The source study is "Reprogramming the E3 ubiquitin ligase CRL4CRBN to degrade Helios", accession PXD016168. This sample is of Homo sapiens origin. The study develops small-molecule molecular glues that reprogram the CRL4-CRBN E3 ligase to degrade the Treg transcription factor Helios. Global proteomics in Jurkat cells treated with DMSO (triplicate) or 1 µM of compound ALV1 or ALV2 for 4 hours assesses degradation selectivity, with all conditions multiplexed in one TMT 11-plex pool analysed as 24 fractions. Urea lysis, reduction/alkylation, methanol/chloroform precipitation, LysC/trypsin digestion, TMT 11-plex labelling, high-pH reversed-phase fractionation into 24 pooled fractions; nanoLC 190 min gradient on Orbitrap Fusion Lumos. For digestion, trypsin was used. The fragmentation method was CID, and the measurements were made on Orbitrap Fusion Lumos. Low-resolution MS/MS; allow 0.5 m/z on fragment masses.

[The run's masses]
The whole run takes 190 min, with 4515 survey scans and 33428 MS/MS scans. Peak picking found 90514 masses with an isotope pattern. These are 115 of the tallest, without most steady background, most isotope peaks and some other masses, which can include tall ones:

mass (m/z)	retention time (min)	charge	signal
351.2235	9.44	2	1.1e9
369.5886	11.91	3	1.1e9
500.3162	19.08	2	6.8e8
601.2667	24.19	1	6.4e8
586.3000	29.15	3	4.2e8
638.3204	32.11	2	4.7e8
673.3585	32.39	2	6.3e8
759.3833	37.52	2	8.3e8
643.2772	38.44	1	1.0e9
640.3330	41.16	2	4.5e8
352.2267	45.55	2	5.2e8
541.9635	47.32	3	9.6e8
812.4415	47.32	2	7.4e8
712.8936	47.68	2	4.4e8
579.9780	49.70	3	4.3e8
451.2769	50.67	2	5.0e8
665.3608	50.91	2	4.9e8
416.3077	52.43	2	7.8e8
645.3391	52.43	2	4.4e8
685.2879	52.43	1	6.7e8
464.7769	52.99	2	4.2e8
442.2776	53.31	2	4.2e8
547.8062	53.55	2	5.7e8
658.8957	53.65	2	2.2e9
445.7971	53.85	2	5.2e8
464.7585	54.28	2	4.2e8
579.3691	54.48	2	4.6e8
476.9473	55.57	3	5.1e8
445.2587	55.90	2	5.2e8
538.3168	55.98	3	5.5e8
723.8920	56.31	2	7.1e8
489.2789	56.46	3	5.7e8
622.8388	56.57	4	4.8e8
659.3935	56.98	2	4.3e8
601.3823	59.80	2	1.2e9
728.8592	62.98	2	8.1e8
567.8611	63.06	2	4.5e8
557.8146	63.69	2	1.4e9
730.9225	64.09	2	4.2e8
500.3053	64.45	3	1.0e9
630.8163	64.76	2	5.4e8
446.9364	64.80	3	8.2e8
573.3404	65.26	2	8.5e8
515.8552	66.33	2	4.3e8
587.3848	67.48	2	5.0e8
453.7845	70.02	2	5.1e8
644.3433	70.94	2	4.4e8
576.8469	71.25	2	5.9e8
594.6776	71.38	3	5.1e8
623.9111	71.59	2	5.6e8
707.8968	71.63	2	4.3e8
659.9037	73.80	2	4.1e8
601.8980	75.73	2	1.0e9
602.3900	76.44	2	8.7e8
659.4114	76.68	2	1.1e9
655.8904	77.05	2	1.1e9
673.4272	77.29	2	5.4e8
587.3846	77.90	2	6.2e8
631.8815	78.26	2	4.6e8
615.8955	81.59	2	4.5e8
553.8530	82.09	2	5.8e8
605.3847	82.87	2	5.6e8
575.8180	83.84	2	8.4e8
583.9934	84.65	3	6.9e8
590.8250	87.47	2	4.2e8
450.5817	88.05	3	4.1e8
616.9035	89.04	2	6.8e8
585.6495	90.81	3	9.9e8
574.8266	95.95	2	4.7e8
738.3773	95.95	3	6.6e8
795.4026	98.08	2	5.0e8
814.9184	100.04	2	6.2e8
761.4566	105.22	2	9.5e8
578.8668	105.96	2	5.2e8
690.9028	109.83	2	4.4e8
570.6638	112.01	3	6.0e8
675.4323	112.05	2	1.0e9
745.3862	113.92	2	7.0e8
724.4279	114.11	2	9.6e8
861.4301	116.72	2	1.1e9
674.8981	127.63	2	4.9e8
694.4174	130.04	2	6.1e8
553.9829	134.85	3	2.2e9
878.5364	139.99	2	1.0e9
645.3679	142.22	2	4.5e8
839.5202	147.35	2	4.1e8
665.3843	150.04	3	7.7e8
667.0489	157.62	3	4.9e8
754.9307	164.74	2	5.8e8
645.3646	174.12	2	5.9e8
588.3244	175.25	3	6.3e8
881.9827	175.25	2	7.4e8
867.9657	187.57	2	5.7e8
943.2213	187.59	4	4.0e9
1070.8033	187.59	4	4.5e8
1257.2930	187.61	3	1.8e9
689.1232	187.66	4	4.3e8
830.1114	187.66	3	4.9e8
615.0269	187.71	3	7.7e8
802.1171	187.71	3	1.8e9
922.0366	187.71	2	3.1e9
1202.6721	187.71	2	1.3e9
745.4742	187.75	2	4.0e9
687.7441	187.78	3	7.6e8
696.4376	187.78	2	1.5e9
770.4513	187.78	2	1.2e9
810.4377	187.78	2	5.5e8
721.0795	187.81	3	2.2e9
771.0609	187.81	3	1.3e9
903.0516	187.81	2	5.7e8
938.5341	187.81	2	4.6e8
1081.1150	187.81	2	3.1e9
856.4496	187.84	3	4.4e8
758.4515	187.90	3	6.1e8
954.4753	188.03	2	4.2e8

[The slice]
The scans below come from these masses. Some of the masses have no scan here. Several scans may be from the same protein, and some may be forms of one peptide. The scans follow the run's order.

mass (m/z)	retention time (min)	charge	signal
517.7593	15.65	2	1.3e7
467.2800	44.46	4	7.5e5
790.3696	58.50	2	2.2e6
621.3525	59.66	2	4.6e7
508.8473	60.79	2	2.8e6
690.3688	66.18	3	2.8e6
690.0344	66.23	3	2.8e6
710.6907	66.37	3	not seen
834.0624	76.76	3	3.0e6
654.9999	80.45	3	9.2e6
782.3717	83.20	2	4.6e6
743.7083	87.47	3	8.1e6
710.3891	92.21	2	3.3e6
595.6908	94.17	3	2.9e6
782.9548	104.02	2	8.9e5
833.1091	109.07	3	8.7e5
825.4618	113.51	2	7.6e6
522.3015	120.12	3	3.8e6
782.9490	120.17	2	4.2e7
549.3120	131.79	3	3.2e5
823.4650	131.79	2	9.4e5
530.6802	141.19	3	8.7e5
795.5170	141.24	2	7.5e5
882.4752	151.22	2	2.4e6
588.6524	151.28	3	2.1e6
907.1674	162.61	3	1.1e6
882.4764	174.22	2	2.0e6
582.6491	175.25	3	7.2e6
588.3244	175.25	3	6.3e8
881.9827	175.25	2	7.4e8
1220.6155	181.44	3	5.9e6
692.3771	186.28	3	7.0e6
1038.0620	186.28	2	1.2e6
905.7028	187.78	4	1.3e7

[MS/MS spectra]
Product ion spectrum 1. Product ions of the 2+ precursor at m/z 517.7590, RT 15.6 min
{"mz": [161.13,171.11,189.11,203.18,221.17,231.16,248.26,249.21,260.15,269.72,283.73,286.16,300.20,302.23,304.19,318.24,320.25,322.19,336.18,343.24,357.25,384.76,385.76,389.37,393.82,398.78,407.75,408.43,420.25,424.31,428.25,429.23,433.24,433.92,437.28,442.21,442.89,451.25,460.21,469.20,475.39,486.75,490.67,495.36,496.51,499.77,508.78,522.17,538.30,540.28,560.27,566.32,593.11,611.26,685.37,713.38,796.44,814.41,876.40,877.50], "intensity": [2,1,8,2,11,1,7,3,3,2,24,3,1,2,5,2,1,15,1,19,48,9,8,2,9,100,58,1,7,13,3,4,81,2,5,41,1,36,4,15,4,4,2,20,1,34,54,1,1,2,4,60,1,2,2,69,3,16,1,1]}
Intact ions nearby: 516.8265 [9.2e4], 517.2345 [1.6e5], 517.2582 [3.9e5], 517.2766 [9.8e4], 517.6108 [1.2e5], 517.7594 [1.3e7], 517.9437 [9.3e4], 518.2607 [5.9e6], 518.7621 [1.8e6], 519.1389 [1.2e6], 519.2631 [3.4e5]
Rank 1: (+229.16)-GHAAFTSD (prob. 99%)
Peak assignments: 221.17 [y2]; 322.19 [y3]; 469.20 [y4]; 540.28 [y5]; 611.26 [y6]; 424.31 [b2]; 495.36 [b3]; 566.32 [b4]; 283.73 [b4++]; 713.38 [b5]; 357.25 [b5++]; 814.41 [b6]; 407.75 [b6++]; 203.18 [y2-H2O]; 304.19 [y3-H2O]; 796.44 [b6-H2O]; 685.37 [a5]; 451.25 [b7++ or y4-H2O]; 508.78 [precursor-H2O++]; 496.51 [b3 isotope]

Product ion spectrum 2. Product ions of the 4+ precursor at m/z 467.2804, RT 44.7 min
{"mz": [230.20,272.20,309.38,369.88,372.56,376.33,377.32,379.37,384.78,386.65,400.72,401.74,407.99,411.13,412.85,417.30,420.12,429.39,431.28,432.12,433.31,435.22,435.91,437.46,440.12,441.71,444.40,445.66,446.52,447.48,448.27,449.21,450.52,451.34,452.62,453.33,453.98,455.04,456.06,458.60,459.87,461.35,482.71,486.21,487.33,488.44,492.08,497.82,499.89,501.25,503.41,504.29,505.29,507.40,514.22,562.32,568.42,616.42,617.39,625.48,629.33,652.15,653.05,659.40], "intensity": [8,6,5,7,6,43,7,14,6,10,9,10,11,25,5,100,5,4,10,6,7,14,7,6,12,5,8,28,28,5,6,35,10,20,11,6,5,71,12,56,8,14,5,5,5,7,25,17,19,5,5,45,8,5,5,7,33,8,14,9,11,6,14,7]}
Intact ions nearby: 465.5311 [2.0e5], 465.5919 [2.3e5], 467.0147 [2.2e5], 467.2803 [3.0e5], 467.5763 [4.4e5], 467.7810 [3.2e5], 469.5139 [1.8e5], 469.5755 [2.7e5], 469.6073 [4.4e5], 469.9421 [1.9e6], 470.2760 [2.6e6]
Rank 1: (+229.16)-RIEELQHNLQK(+229.16) (prob. 98%)
Peak assignments: 376.33 [y1]; 504.29 [y2]; 617.39 [y3]; 499.89 [b6++]; 568.42 [b7++]; 625.48 [b8++]; 417.30 [b8+++]; 455.04 [b9+++]; 379.37 [b4++ or b7+++]; 377.32 [y1 isotope]; 505.29 [y2 isotope]

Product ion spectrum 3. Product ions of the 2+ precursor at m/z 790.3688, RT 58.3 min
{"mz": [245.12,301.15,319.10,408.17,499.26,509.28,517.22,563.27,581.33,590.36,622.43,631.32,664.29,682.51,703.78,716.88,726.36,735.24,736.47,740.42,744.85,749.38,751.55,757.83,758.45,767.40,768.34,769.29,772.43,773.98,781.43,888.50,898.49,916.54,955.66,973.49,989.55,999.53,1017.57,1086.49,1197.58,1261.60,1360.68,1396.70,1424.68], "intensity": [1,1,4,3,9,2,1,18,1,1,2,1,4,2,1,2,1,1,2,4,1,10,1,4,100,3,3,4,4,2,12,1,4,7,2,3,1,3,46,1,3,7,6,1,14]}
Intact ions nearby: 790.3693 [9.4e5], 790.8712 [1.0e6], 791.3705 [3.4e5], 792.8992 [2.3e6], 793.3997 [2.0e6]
Rank 1: (+229.16)-TYSTSFTPM(+15.99)YH (prob. 98%)
Peak assignments: 319.10 [y2]; 563.27 [y4]; 581.33 [b3]; 769.29 [b5]; 916.54 [b6]; 1017.57 [b7]; 1261.60 [b9]; 1424.68 [b10]; 301.15 [y2-H2O]; 781.43 [precursor-H2O++]

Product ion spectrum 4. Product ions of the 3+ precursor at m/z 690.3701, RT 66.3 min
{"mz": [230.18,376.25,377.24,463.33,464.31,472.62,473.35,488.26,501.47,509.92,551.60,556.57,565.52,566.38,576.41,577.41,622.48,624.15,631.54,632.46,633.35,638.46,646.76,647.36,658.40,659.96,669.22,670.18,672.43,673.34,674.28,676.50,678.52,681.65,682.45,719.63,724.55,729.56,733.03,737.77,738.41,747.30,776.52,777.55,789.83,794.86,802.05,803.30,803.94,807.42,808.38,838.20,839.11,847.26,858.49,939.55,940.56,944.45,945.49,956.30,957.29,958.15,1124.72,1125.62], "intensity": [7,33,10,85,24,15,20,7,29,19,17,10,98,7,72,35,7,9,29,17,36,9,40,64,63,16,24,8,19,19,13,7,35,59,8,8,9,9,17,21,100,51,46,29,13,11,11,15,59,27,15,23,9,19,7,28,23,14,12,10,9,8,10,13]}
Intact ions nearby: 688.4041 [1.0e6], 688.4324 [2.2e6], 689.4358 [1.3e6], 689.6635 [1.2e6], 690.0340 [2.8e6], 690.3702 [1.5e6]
Rank 1: (+229.16)-YNNGEHGQYSLLSK(+229.16) picked at isotope +1 (prob. 95%)
Peak assignments: 376.25 [y1]; 463.33 [y2]; 576.41 [y3]; 776.52 [y5]; 939.55 [y6]; 1124.72 [y8]; 631.54 [y9++]; 724.55 [y11++]; 807.42 [b5]; 944.45 [b6]; 501.47 [b7++]; 565.52 [b8++]; 646.76 [b9++]; 747.30 [b11++]; 803.30 [b12++]; 847.26 [b13++]; 672.43 [y4-NH3]; 622.48 [y9-H2O++]; 377.24 [y1 isotope]; 464.31 [y2 isotope]; 577.41 [y3 isotope]; 777.55 [y5 isotope]; 808.38 [b5 isotope]

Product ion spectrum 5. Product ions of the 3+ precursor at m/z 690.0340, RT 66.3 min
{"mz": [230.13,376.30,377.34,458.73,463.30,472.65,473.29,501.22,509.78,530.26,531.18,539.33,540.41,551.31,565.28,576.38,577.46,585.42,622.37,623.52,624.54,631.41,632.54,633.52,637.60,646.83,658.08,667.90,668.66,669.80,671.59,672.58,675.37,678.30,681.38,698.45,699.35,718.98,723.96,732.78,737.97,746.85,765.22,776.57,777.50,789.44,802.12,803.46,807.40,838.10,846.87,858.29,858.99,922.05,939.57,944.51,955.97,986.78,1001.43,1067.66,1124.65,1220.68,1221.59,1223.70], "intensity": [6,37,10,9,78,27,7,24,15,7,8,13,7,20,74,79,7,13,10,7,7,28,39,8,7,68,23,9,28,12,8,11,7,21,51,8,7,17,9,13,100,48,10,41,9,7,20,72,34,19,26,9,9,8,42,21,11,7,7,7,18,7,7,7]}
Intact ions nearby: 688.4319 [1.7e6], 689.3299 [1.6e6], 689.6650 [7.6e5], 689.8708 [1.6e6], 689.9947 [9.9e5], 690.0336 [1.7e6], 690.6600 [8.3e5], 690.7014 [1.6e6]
Rank 1: (+229.16)-YNNGEHGQYSLLSK(+229.16) (prob. 99%)
Peak assignments: 376.30 [y1]; 463.30 [y2]; 576.38 [y3]; 776.57 [y5]; 939.57 [y6]; 1067.66 [y7]; 1124.65 [y8]; 631.41 [y9++]; 678.30 [b4]; 807.40 [b5]; 944.51 [b6]; 472.65 [b6++]; 1001.43 [b7]; 501.22 [b7++]; 565.28 [b8++]; 646.83 [b9++]; 746.85 [b11++]; 803.46 [b12++]; 846.87 [b13++]; 622.37 [y9-H2O++]; 789.44 [b5-H2O]; 681.38 [b10-H2O++]; 737.97 [b11-H2O++]; 838.10 [b13-H2O++]; 377.34 [y1 isotope]; 577.46 [y3 isotope]; 777.50 [y5 isotope]

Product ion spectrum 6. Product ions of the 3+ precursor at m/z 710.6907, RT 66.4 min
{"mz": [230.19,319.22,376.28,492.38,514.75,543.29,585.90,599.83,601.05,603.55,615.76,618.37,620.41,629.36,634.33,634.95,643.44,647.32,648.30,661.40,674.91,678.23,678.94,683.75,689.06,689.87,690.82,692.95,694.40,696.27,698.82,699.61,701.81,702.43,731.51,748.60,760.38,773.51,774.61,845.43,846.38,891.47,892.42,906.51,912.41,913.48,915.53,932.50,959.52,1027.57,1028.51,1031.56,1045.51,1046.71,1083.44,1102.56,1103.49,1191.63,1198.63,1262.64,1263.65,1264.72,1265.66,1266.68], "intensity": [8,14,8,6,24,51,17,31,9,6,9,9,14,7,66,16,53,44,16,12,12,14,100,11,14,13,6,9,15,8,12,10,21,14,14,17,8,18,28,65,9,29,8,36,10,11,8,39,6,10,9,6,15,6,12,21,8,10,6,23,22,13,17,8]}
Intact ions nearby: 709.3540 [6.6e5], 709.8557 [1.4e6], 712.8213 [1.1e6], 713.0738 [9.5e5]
Rank 1: (+229.16)-APGYIC(+57.02)HGLSPGGLSN(+0.98)GSR (prob. 98%)
Peak assignments: 319.22 [y3]; 634.33 [y6]; 845.43 [y9]; 932.50 [y10]; 1045.51 [y11]; 1102.56 [y12]; 620.41 [y13++]; 915.53 [y18++]; 618.37 [b4]; 731.51 [b5]; 891.47 [b6]; 543.29 [b8++]; 1198.63 [b9]; 599.83 [b9++]; 643.44 [b10++]; 906.51 [b16++]; 1027.57 [y11-H2O]; 846.38 [y9 isotope]; 892.42 [b6 isotope]; 1103.49 [y12 isotope]

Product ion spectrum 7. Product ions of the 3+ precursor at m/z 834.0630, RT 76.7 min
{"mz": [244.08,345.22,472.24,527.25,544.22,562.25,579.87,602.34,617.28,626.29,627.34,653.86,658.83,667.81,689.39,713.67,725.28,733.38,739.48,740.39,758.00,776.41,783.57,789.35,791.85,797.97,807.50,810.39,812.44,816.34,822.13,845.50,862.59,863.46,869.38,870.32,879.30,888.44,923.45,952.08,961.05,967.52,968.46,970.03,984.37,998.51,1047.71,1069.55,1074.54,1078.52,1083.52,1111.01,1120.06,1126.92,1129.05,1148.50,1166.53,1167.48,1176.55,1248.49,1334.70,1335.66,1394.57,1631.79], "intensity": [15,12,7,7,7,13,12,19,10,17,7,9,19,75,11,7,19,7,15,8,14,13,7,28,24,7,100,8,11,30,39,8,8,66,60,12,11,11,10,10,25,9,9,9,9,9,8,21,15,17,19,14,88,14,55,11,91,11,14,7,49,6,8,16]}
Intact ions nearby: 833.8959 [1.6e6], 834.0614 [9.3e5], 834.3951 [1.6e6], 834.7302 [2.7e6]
Rank 1: (+229.16)-TASISSSPSEGTPTVGSYGC(+57.02)TPQ (prob. 99%)
Peak assignments: 244.08 [y2]; 345.22 [y3]; 562.25 [y5]; 725.28 [y6]; 812.44 [y7]; 869.38 [y8]; 968.46 [y9]; 1069.55 [y10]; 1166.53 [y11]; 602.34 [b4]; 689.39 [b5]; 776.41 [b6]; 863.46 [b7]; 1176.55 [b10]; 617.28 [b11++]; 1334.70 [b12]; 667.81 [b12++]; 1631.79 [b15]; 816.34 [b15++]; 888.44 [b17++]; 970.03 [b18++]; 998.51 [b19++]; 1078.52 [b20++]; 1129.05 [b21++]; 544.22 [y5-H2O]; 472.24 [b3-NH3]; 658.83 [b12-H2O++]; 758.00 [b14-H2O++]; 807.50 [b15-H2O++]; 961.05 [b18-H2O++]; 1120.06 [b21-H2O++]; 870.32 [y8 isotope]; 1167.48 [y11 isotope]; 1335.66 [b12 isotope]

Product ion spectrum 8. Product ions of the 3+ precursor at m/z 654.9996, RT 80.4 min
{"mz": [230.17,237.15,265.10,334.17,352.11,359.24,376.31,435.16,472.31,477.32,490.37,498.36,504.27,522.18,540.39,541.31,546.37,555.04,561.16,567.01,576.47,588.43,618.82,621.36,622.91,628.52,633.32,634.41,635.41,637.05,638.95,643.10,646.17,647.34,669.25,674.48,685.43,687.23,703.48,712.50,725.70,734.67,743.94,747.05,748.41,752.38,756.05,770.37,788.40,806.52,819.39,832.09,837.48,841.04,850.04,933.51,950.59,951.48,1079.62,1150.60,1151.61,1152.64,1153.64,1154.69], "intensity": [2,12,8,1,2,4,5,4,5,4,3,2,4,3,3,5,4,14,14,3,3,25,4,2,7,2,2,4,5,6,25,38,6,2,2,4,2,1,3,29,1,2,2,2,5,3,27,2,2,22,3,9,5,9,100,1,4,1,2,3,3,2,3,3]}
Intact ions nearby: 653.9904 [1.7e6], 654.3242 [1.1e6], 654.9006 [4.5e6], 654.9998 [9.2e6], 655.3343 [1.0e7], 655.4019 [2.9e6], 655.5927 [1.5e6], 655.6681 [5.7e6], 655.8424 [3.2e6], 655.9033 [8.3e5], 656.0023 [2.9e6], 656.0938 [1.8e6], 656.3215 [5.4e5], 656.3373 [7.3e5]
Rank 1: TYSTSFTPMYHAVTK(+229.16) (prob. 99%)
Peak assignments: 376.31 [y1]; 477.32 [y2]; 576.47 [y3]; 588.43 [y8++]; 638.95 [y9++]; 712.50 [y10++]; 756.05 [y11++]; 806.52 [y12++]; 850.04 [y13++]; 265.10 [b2]; 352.11 [b3]; 788.40 [b7]; 743.94 [b13++]; 359.24 [y1-NH3]; 841.04 [y13-H2O++]; 561.16 [y13-H2O+++]; 435.16 [b4-H2O]; 522.18 [b5-H2O]; 770.37 [b7-H2O]; 237.15 [a2]

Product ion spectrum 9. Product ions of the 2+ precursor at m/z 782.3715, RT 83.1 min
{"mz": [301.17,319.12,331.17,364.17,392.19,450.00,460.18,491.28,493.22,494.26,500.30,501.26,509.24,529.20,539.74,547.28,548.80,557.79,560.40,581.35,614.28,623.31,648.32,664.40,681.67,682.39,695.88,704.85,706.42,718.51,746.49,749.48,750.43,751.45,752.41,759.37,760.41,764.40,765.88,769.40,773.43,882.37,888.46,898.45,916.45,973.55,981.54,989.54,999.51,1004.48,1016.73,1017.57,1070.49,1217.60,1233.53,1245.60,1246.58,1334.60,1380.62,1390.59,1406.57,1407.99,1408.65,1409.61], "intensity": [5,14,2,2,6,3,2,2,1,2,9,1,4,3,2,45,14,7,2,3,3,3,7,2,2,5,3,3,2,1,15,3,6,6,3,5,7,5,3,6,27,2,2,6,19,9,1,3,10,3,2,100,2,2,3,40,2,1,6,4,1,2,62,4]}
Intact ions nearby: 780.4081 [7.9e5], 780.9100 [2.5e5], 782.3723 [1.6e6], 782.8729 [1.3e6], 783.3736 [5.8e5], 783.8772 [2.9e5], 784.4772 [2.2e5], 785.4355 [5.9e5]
Against scan 3, this peptide measures about 15.99 Da lighter. Recurring here: that scan's b3, b5, b6, b7 and y2. Moved by the same mass: scan 3's b9 to 1245.60, b10 to 1408.65, y4 to 547.28.
Rank 1: (+229.16)-TYSTSFTPMYH (prob. 99%)
Peak assignments: 319.12 [y2]; 547.28 [y4]; 648.32 [y5]; 882.37 [y7]; 1070.49 [y9]; 1233.53 [y10]; 494.26 [b2]; 581.35 [b3]; 682.39 [b4]; 769.40 [b5]; 916.45 [b6]; 1017.57 [b7]; 1245.60 [b9]; 1408.65 [b10]; 301.17 [y2-H2O]; 529.20 [y4-H2O]; 664.40 [b4-H2O]; 898.45 [b6-H2O]; 999.51 [b7-H2O]; 1390.59 [b10-H2O]; 989.54 [a7]; 1217.60 [a9]; 1380.62 [a10]; 773.43 [precursor-H2O++]; 1246.58 [b9 isotope]; 1409.61 [b10 isotope]

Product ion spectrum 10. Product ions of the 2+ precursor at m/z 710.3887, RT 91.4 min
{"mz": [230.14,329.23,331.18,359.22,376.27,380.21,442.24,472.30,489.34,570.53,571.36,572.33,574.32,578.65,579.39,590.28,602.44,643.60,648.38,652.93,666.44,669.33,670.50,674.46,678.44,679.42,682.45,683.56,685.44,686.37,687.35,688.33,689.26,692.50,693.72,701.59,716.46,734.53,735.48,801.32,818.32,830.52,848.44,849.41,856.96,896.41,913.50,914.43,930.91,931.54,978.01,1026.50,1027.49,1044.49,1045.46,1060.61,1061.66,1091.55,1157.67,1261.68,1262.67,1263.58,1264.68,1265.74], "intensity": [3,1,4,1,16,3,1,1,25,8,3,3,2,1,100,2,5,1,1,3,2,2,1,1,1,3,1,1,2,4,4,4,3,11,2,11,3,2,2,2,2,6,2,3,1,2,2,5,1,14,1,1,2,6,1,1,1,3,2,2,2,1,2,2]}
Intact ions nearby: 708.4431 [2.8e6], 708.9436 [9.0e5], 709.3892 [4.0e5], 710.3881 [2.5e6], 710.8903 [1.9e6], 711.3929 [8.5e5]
Rank 1: DFPETNNILK(+229.16) (prob. 99%)
Peak assignments: 376.27 [y1]; 489.34 [y2]; 602.44 [y3]; 716.46 [y4]; 830.52 [y5]; 931.54 [y6]; 579.39 [y8++]; 652.93 [y9++]; 590.28 [b5]; 818.32 [b7]; 1044.49 [b9]; 686.37 [b6-H2O]; 687.35 [b6-NH3]; 801.32 [b7-NH3]; 914.43 [b8-NH3]; 1027.49 [b9-NH3]; 701.59 [precursor-H2O++]; 1045.46 [b9 isotope]

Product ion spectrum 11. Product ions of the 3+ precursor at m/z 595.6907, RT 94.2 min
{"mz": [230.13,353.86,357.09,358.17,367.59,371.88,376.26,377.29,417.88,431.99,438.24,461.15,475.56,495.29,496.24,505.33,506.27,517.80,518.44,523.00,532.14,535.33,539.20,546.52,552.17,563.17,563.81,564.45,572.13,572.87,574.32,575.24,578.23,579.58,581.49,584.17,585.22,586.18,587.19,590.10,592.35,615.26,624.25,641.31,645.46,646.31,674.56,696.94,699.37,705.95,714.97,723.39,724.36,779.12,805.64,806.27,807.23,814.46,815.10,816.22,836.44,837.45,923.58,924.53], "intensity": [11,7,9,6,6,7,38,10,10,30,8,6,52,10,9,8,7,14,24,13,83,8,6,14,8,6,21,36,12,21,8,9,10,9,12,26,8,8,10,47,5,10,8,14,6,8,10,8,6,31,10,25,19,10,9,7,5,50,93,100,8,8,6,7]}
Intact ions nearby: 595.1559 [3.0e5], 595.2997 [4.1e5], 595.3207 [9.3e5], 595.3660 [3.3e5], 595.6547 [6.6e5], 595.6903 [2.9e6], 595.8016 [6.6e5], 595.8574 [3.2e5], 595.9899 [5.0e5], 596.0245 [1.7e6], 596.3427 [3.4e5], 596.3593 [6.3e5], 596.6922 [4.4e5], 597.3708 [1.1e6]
Rank 1: (+229.16)-K(+229.16)FQSLMSEK(+229.16) (prob. 99%)
Peak assignments: 376.26 [y1]; 505.33 [y2]; 592.35 [y3]; 723.39 [y4]; 836.44 [y5]; 923.58 [y6]; 431.99 [b3++]; 475.56 [b4++]; 532.14 [b5++]; 641.31 [b7++]; 574.32 [y3-H2O]; 575.24 [y3-NH3]; 523.00 [b5-H2O++]; 590.10 [precursor-H2O+++]; 377.29 [y1 isotope]

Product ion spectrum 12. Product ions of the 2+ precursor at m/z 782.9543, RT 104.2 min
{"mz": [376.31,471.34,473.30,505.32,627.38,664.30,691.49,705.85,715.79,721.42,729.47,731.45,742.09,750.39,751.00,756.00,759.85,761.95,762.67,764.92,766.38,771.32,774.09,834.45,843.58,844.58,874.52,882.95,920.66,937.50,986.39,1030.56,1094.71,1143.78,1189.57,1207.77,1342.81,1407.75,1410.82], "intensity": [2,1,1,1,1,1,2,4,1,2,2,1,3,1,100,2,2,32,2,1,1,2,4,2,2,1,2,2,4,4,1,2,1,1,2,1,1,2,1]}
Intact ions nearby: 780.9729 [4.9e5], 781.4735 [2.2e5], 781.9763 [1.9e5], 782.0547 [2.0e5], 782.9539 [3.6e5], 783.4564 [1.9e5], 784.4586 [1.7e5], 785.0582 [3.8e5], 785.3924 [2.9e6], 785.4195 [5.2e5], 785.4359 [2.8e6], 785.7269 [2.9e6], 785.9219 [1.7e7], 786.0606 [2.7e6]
Rank 1: (+229.16)-QLM(+15.99)LLSEEK(+229.16) (prob. 90%)
Peak assignments: 376.31 [y1]; 505.32 [y2]; 721.42 [y4]; 731.45 [b4]; 774.09 [precursor-H2O++]

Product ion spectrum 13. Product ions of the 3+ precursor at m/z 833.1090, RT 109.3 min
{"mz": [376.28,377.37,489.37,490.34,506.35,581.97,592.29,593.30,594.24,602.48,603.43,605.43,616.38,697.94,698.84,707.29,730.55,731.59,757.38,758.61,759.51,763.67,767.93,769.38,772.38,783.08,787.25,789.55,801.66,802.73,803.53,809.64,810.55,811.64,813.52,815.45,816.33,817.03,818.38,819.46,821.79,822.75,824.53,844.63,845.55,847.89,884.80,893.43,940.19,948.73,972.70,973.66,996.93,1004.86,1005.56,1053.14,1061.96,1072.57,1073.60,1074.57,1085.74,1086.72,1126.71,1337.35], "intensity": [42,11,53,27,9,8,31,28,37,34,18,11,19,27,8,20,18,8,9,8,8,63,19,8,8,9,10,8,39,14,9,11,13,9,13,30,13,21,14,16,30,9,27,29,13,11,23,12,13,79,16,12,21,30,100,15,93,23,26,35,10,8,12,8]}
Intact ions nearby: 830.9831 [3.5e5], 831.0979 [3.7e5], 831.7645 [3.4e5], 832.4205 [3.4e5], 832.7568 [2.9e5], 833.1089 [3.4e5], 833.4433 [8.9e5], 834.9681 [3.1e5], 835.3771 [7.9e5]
Rank 1: (+229.16)-DHSASFSNSSYLQNQLLK(+229.16) (prob. 99%)
Peak assignments: 376.28 [y1]; 489.37 [y2]; 602.48 [y3]; 730.55 [y4]; 844.63 [y5]; 972.70 [y6]; 1085.74 [y7]; 769.38 [y11++]; 581.97 [b9++]; 707.29 [b11++]; 763.67 [b12++]; 884.80 [b14++]; 948.73 [b15++]; 1004.86 [b16++]; 1061.96 [b17++]; 697.94 [b11-H2O++]; 377.37 [y1 isotope]; 603.43 [y3 isotope]; 731.59 [y4 isotope]; 845.55 [y5 isotope]; 973.66 [y6 isotope]; 1086.72 [y7 isotope]

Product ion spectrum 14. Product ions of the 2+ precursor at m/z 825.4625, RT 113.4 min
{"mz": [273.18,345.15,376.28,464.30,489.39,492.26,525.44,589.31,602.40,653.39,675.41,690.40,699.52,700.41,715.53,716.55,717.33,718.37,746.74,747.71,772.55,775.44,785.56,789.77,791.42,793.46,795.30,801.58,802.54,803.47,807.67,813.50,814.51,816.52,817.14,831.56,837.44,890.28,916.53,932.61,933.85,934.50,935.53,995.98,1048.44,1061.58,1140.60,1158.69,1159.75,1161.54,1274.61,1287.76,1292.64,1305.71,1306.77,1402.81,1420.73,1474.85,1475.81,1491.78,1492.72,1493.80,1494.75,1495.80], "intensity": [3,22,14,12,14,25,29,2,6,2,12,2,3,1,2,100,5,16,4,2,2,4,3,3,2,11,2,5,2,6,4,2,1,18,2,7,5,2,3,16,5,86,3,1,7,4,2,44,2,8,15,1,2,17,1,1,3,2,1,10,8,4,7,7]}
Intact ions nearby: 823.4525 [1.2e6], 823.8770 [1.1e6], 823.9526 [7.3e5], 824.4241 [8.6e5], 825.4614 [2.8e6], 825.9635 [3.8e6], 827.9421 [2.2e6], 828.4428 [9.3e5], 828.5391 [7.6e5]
Relative to scan 10, the neutral mass is about 230.15 Da heavier. Shared peaks include that scan's y1, y2, y3, y4 and y9++. Moved by the same mass: scan 10's b7 to 1048.44, b9 to 1274.61.
Rank 1: (+229.16)-DFPETN(+0.98)NILK(+229.16) (prob. 95%); (+229.16)-DFPETNN(+0.98)ILK(+229.16) (prob. 5%)
The site of the modification is ambiguous.
Peak assignments under the best match: 376.28 [y1]; 489.39 [y2]; 602.40 [y3]; 716.55 [y4]; 831.56 [y5]; 932.61 [y6]; 1061.58 [y7]; 1158.69 [y8]; 1305.71 [y9]; 653.39 [y9++]; 345.15 [b1]; 492.26 [b2]; 589.31 [b3]; 718.37 [b4]; 934.50 [b6]; 1048.44 [b7]; 1161.54 [b8]; 1274.61 [b9]; 699.52 [y4-NH3]; 1140.60 [y8-H2O]; 1287.76 [y9-H2O]; 916.53 [b6-H2O]; 464.30 [a2]; 690.40 [a4]; 816.52 [precursor-H2O++]; 935.53 [b6 isotope]; 1159.75 [y8 isotope]; 1306.77 [y9 isotope]

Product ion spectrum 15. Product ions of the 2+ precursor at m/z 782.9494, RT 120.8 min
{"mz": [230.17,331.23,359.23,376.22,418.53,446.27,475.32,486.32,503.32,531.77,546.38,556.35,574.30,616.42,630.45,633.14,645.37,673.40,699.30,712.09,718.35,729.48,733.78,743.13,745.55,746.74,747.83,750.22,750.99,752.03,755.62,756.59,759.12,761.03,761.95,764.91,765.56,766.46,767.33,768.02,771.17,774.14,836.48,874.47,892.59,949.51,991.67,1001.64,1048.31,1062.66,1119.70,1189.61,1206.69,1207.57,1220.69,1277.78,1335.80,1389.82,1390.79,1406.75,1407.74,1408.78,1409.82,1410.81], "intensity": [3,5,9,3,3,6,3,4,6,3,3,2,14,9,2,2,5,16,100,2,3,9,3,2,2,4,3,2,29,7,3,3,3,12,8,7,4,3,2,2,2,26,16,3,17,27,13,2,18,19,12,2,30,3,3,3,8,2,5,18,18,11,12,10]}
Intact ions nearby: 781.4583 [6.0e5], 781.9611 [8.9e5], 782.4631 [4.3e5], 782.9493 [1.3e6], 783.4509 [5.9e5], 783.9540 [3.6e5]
Rank 1: (+229.16)-ESQVYLLGTGLR (prob. 99%)
Peak assignments: 503.32 [y5]; 616.42 [y6]; 729.48 [y7]; 892.59 [y8]; 991.67 [y9]; 1206.69 [y11]; 359.23 [b1]; 574.30 [b3]; 673.40 [b4]; 836.48 [b5]; 949.51 [b6]; 1062.66 [b7]; 1220.69 [b9]; 1277.78 [b10]; 1390.79 [b11]; 486.32 [y5-NH3]; 874.47 [y8-H2O]; 1189.61 [y11-NH3]; 556.35 [b3-H2O]; 331.23 [a1]; 546.38 [a3]; 645.37 [a4]; 1119.70 [y10 or b8]; 774.14 [precursor-H2O++]; 1207.57 [y11 isotope]

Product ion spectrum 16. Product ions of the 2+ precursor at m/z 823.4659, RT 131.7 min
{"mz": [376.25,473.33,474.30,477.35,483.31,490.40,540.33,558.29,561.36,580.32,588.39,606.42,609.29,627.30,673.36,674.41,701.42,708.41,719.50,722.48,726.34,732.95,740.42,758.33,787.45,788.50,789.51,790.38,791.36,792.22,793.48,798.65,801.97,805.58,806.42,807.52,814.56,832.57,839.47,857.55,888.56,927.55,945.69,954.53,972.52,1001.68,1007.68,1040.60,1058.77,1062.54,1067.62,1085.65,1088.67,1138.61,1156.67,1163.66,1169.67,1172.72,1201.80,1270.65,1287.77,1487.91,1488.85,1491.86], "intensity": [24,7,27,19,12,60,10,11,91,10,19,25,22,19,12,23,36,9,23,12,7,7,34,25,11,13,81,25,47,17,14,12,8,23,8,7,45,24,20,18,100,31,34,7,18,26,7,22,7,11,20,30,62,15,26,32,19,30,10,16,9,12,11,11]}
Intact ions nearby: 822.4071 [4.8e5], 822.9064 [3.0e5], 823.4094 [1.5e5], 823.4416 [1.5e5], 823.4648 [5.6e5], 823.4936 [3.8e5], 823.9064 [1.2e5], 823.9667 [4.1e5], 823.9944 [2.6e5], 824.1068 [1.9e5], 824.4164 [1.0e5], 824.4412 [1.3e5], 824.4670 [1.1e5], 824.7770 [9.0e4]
Rank 1: EVSEISIVDIANK(+229.16) (prob. 99%)
Peak assignments: 376.25 [y1]; 490.40 [y2]; 561.36 [y3]; 674.41 [y4]; 789.51 [y5]; 888.56 [y6]; 1001.68 [y7]; 1088.67 [y8]; 1201.80 [y9]; 558.29 [b5]; 758.33 [b7]; 857.55 [b8]; 972.52 [b9]; 1085.65 [b10]; 1156.67 [b11]; 1270.65 [b12]; 473.33 [y2-NH3]; 540.33 [b5-H2O]; 627.30 [b6-H2O]; 740.42 [b7-H2O]; 839.47 [b8-H2O]; 954.53 [b9-H2O]; 1067.62 [b10-H2O]; 1138.61 [b11-H2O]; 814.56 [precursor-H2O++]; 790.38 [y5 isotope]

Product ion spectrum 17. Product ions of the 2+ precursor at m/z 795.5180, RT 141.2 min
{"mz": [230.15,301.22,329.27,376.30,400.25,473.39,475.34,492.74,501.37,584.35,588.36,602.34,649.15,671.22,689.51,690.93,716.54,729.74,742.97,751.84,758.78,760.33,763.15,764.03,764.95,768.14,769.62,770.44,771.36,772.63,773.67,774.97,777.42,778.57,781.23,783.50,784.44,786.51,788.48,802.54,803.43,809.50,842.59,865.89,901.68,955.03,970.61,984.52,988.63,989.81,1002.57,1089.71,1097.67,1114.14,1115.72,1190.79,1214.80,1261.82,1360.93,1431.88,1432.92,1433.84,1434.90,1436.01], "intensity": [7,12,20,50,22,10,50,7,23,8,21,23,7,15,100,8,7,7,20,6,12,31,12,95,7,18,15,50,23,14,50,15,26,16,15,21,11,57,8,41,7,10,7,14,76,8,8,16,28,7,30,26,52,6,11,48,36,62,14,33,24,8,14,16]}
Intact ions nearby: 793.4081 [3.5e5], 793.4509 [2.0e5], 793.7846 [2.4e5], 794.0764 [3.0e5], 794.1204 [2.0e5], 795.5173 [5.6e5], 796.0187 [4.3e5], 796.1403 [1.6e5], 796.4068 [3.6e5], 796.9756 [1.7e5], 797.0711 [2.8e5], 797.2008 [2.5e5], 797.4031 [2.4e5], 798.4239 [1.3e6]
Rank 1: (+229.16)-VATTSVITIVK(+229.16) (prob. 99%)
Peak assignments: 376.30 [y1]; 475.34 [y2]; 588.36 [y3]; 689.51 [y4]; 802.54 [y5]; 901.68 [y6]; 988.63 [y7]; 1089.71 [y8]; 1190.79 [y9]; 1261.82 [y10]; 329.27 [b1]; 400.25 [b2]; 501.37 [b3]; 602.34 [b4]; 788.48 [b6]; 1002.57 [b8]; 1115.72 [b9]; 1214.80 [b10]; 970.61 [y7-H2O]; 584.35 [b4-H2O]; 770.44 [b6-H2O]; 984.52 [b8-H2O]; 1097.67 [b9-H2O]; 301.22 [a1]; 473.39 [a3]; 786.51 [precursor-H2O++]; 771.36 [b6-H2O isotope]; 803.43 [y5 isotope]; 989.81 [y7 isotope]

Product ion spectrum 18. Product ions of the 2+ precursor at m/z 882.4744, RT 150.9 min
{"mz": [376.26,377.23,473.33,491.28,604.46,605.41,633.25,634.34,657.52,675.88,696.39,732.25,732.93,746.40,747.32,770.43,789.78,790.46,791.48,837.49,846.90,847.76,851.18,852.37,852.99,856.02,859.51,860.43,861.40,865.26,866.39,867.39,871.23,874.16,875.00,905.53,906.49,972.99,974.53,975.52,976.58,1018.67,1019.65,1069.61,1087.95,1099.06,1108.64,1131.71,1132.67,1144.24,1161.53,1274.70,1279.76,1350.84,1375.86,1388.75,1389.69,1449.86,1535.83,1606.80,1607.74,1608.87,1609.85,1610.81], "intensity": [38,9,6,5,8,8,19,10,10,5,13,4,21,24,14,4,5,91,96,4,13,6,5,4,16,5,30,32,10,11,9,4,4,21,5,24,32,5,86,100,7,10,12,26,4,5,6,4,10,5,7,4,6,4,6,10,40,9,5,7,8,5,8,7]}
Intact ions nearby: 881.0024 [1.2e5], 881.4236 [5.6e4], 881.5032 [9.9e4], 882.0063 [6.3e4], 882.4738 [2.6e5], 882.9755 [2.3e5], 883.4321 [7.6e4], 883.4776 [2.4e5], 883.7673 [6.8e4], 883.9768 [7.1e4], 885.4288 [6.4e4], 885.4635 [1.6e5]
Rank 1: (+229.16)-C(+57.02)NEIIN(+0.98)WLDK(+229.16) (prob. 99%)
Peak assignments: 376.26 [y1]; 491.28 [y2]; 604.46 [y3]; 790.46 [y4]; 905.53 [y5]; 1018.67 [y6]; 1131.71 [y7]; 633.25 [b3]; 746.40 [b4]; 859.51 [b5]; 974.53 [b6]; 1388.75 [b9]; 473.33 [y2-H2O]; 605.41 [a3]; 377.23 [y1 isotope]; 634.34 [b3 isotope]; 747.32 [b4 isotope]

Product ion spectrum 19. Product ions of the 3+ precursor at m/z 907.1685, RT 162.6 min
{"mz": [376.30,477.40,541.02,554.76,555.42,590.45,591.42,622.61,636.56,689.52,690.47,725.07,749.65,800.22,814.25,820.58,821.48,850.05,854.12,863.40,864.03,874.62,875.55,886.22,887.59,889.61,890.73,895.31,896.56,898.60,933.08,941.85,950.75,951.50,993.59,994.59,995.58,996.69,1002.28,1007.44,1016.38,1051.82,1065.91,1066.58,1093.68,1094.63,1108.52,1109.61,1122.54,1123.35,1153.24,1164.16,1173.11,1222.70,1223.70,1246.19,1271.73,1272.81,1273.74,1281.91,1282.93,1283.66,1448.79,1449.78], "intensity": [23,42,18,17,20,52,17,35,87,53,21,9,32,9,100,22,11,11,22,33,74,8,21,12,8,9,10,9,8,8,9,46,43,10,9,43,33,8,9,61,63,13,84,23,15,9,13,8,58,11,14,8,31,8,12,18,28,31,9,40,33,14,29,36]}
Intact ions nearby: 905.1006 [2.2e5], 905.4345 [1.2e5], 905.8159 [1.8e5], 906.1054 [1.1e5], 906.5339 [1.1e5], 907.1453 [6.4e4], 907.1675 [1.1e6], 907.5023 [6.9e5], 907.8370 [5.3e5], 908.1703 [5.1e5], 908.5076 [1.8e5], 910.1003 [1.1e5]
Rank 1: (+229.16)-GETK(+229.16)SFYPEEVSSMVLTK(+229.16) (prob. 99%)
Peak assignments: 376.30 [y1]; 477.40 [y2]; 590.45 [y3]; 689.52 [y4]; 820.58 [y5]; 994.59 [y7]; 1093.68 [y8]; 1222.70 [y9]; 1448.79 [y11]; 725.07 [y11++]; 874.62 [b4]; 1108.52 [b6]; 554.76 [b6++]; 1271.73 [b7]; 636.56 [b7++]; 749.65 [b9++]; 814.25 [b10++]; 863.40 [b11++]; 950.75 [b13++]; 1016.38 [b14++]; 1065.91 [b15++]; 1122.54 [b16++]; 1173.11 [b17++]; 889.61 [y6-H2O]; 591.42 [y3 isotope]; 690.47 [y4 isotope]; 821.48 [y5 isotope]; 995.58 [y7 isotope]; 1094.63 [y8 isotope]; 1109.61 [b6 isotope]

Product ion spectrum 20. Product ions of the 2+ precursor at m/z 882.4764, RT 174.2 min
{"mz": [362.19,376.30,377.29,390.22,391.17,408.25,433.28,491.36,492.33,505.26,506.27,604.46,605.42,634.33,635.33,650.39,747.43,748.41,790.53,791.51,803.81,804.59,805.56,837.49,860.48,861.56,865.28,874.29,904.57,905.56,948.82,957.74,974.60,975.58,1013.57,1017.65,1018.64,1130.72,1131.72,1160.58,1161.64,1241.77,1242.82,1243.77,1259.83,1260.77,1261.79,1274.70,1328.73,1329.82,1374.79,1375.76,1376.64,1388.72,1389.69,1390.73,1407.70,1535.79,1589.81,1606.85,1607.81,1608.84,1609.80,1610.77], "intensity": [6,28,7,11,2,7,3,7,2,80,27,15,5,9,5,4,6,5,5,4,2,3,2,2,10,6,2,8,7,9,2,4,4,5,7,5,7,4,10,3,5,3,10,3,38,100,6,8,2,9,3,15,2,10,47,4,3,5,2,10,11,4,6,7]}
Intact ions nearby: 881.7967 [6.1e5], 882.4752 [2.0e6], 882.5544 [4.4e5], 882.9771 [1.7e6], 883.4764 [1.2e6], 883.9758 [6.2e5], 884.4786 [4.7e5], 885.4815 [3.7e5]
The same precursor as scan 18, but 23 min later. A modification may sit on another residue here, which would move the fragments between the two sites. Recurring here: scan 18's b6, b9, y1, y2, y3 and y4.
Rank 1: (+229.16)-C(+57.02)N(+0.98)EIINWLDK(+229.16) (prob. 99%)
Peak assignments: 376.30 [y1]; 491.36 [y2]; 604.46 [y3]; 790.53 [y4]; 904.57 [y5]; 1017.65 [y6]; 1130.72 [y7]; 1259.83 [y8]; 1374.79 [y9]; 390.22 [b1]; 505.26 [b2]; 634.33 [b3]; 747.43 [b4]; 860.48 [b5]; 974.60 [b6]; 1160.58 [b7]; 1388.72 [b9]; 1241.77 [y8-H2O]; 1242.82 [y8-NH3]; 362.19 [a1]; 377.29 [y1 isotope]; 391.17 [b1 isotope]; 492.33 [y2 isotope]; 506.27 [b2 isotope]; 605.42 [y3 isotope]; 861.56 [b5 isotope]; 1243.77 [y8-NH3 isotope]

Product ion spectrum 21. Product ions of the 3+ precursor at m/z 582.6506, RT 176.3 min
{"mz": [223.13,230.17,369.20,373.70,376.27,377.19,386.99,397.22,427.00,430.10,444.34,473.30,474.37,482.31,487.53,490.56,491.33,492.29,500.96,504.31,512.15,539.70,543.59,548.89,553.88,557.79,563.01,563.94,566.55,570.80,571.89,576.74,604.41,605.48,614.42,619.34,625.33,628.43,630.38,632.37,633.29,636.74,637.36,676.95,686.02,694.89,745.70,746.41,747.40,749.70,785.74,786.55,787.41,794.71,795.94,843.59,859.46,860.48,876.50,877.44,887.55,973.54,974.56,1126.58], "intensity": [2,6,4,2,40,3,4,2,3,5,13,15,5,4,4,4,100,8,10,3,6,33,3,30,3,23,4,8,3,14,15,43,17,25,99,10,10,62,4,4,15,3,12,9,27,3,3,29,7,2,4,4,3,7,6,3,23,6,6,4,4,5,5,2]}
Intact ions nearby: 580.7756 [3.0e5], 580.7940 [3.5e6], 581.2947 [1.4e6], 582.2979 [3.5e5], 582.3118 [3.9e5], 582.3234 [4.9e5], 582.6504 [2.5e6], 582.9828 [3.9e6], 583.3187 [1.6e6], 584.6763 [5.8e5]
Rank 1: (+229.16)-C(+57.02)NEIIN(-17.03)WLDK(+229.16) (prob. 35%)
Peak assignments: 376.27 [y1]; 491.33 [y2]; 604.41 [y3]; 887.55 [y5]; 444.34 [y5++]; 500.96 [y6++]; 557.79 [y7++]; 504.31 [b2]; 633.29 [b3]; 746.41 [b4]; 859.46 [b5]; 571.89 [b7++]; 628.43 [b8++]; 686.02 [b9++]; 473.30 [y2-H2O]; 619.34 [b8-H2O++]; 676.95 [b9-H2O++]; 576.74 [precursor-H2O+++]; 377.19 [y1 isotope]; 492.29 [y2 isotope]; 747.40 [b4 isotope]; 860.48 [b5 isotope]

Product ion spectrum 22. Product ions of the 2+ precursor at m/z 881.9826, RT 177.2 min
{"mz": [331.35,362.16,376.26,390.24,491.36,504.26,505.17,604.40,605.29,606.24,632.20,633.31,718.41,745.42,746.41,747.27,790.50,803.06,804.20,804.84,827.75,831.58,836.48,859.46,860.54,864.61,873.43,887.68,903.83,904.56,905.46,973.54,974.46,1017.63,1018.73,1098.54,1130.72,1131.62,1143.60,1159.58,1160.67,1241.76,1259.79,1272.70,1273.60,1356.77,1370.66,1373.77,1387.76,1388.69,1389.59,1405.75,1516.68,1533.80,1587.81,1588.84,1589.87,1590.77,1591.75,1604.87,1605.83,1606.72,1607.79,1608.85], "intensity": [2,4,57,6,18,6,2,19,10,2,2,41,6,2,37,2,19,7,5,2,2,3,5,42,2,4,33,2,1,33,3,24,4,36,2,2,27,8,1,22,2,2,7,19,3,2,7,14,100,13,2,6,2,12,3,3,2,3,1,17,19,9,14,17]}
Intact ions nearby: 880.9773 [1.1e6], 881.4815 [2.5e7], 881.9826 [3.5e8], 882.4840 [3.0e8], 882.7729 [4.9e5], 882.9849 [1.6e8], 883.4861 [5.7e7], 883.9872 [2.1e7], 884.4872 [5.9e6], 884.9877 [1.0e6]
Relative to scan 18, this peptide measures about 0.98 Da lighter. The peaks in common include scan 18's b3, b4, b5, y1, y2, y3 and y4.
Rank 1: (+229.16)-C(+57.02)NEIINWLDK(+229.16) (prob. 99%)
Peak assignments: 376.26 [y1]; 491.36 [y2]; 604.40 [y3]; 790.50 [y4]; 904.56 [y5]; 1017.63 [y6]; 1130.72 [y7]; 1259.79 [y8]; 1373.77 [y9]; 390.24 [b1]; 504.26 [b2]; 633.31 [b3]; 746.41 [b4]; 859.46 [b5]; 973.54 [b6]; 1159.58 [b7]; 1272.70 [b8]; 1387.76 [b9]; 1241.76 [y8-H2O]; 1370.66 [b9-NH3]; 362.16 [a1]; 718.41 [a4]; 831.58 [a5]; 873.43 [precursor-H2O++]; 505.17 [b2 isotope]; 747.27 [b4 isotope]; 860.54 [b5 isotope]; 905.46 [y5 isotope]; 974.46 [b6 isotope]; 1018.73 [y6 isotope]; 1160.67 [b7 isotope]; 1273.60 [b8 isotope]; 1388.69 [b9 isotope]

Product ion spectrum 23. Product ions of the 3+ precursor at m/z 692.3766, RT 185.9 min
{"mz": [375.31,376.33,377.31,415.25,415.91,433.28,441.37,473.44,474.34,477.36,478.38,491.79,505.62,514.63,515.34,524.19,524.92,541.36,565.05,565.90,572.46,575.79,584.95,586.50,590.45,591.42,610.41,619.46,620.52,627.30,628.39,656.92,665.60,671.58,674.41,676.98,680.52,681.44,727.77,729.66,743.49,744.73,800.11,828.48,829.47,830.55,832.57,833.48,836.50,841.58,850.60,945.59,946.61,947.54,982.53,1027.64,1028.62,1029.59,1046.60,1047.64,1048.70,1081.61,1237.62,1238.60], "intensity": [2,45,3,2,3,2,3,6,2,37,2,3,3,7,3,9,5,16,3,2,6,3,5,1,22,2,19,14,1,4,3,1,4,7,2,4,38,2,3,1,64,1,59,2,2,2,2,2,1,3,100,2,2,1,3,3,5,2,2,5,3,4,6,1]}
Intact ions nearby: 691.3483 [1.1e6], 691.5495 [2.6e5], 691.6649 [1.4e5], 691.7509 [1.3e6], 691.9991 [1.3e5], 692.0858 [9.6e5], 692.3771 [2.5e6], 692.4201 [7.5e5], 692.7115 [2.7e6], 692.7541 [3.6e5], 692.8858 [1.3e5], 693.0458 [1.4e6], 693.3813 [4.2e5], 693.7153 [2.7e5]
Compared with scan 19, this peptide measures about 644.38 Da lighter. Recurring here: that scan's y1, y2 and y3. Moved by the same mass, divided by the ion's charge: scan 19's b7 to 627.30 (b3 here), b11++ to 541.36 (b7++ here), b15++ to 743.49 (b11++ here), b16++ to 800.11 (b12++ here), b17++ to 850.60 (b13++ here).
Rank 1: (+229.16)-SFYPEEVSSMVLTK(+229.16) (prob. 90%)
Peak assignments: 376.33 [y1]; 477.36 [y2]; 590.45 [y3]; 627.30 [b3]; 982.53 [b6]; 1081.61 [b7]; 541.36 [b7++]; 584.95 [b8++]; 743.49 [b11++]; 800.11 [b12++]; 850.60 [b13++]; 572.46 [y3-H2O]; 671.58 [y4-H2O]; 610.41 [b3-NH3]; 575.79 [b8-H2O++]; 1237.62 [b9-H2O]; 619.46 [b9-H2O++]; 377.31 [y1 isotope]; 478.38 [y2 isotope]; 591.42 [y3 isotope]; 1238.60 [b9-H2O isotope]

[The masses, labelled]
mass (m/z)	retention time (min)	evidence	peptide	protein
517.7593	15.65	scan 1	(+229.16)-GHAAFTSD	GSR
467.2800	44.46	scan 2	(+229.16)-RIEELQHNLQK(+229.16)	HOOK2
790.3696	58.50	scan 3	(+229.16)-TYSTSFTPM(+15.99)YH	GSR
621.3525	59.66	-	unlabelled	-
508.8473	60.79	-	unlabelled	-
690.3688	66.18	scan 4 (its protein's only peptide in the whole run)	(+229.16)-YNNGEHGQYSLLSK(+229.16) picked at isotope +1	ZNF639 (rests on one peptide)
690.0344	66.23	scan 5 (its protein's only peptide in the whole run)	(+229.16)-YNNGEHGQYSLLSK(+229.16)	ZNF639 (rests on one peptide)
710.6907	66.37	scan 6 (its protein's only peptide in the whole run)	(+229.16)-APGYIC(+57.02)HGLSPGGLSN(+0.98)GSR	PGGHG (rests on one peptide)
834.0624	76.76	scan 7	(+229.16)-TASISSSPSEGTPTVGSYGC(+57.02)TPQ	LARP1
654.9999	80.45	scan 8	TYSTSFTPMYHAVTK(+229.16)	GSR
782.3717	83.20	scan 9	(+229.16)-TYSTSFTPMYH	GSR
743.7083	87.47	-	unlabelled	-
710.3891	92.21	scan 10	DFPETNNILK(+229.16)	GMPS
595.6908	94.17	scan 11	(+229.16)-K(+229.16)FQSLMSEK(+229.16)	GOLGB1
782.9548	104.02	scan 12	(+229.16)-QLM(+15.99)LLSEEK(+229.16)	HOOK2
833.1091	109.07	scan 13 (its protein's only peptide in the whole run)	(+229.16)-DHSASFSNSSYLQNQLLK(+229.16)	SBF2 (rests on one peptide)
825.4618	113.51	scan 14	(+229.16)-DFPETN(+0.98)NILK(+229.16) (site uncertain)	GMPS
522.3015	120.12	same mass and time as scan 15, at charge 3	(+229.16)-ESQVYLLGTGLR	LCP2
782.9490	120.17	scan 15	(+229.16)-ESQVYLLGTGLR	LCP2
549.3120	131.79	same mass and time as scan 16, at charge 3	EVSEISIVDIANK(+229.16)	GOLGB1
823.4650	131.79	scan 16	EVSEISIVDIANK(+229.16)	GOLGB1
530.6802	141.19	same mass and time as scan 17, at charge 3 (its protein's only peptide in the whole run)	(+229.16)-VATTSVITIVK(+229.16)	MAFK (rests on one peptide)
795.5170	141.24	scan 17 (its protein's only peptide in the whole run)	(+229.16)-VATTSVITIVK(+229.16)	MAFK (rests on one peptide)
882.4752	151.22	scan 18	(+229.16)-C(+57.02)NEIIN(+0.98)WLDK(+229.16)	HSPA8
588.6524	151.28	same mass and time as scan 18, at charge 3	(+229.16)-C(+57.02)NEIIN(+0.98)WLDK(+229.16)	HSPA8
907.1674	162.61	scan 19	(+229.16)-GETK(+229.16)SFYPEEVSSMVLTK(+229.16)	HSPA8
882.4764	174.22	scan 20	(+229.16)-C(+57.02)N(+0.98)EIINWLDK(+229.16)	HSPA8
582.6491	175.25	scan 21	(+229.16)-C(+57.02)NEIIN(-17.03)WLDK(+229.16) (only a guess)	HSPA8, if the peptide is right
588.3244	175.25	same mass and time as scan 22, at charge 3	(+229.16)-C(+57.02)NEIINWLDK(+229.16)	HSPA8
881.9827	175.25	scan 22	(+229.16)-C(+57.02)NEIINWLDK(+229.16)	HSPA8
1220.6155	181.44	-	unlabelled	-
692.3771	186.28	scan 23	(+229.16)-SFYPEEVSSMVLTK(+229.16)	HSPA8
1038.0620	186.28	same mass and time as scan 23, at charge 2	(+229.16)-SFYPEEVSSMVLTK(+229.16)	HSPA8
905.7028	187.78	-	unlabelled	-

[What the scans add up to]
- Scans 1, 3, 8 and 9: 3 peptides of Glutathione reductase, mitochondrial (GSR, P00390). These scans cover residues 172-179 and 442-456 of its 522 residues.
- Scans 2 and 12: 2 peptides of Protein Hook homolog 2 (HOOK2, Q96ED9). These scans cover residues 200-208 and 578-588 of its 719 residues.
- Scans 11 and 16: 2 peptides of Golgin subfamily B member 1 (GOLGB1, Q14789). These scans cover residues 523-535 and 1741-1749 of its 3259 residues.
- Scans 18, 19, 20, 22 and 23: 3 peptides of Heat shock cognate 71 kDa protein (HSPA8, P11142). These scans cover residues 109-126 and 574-583 of its 646 residues. Scan 21 may belong here too.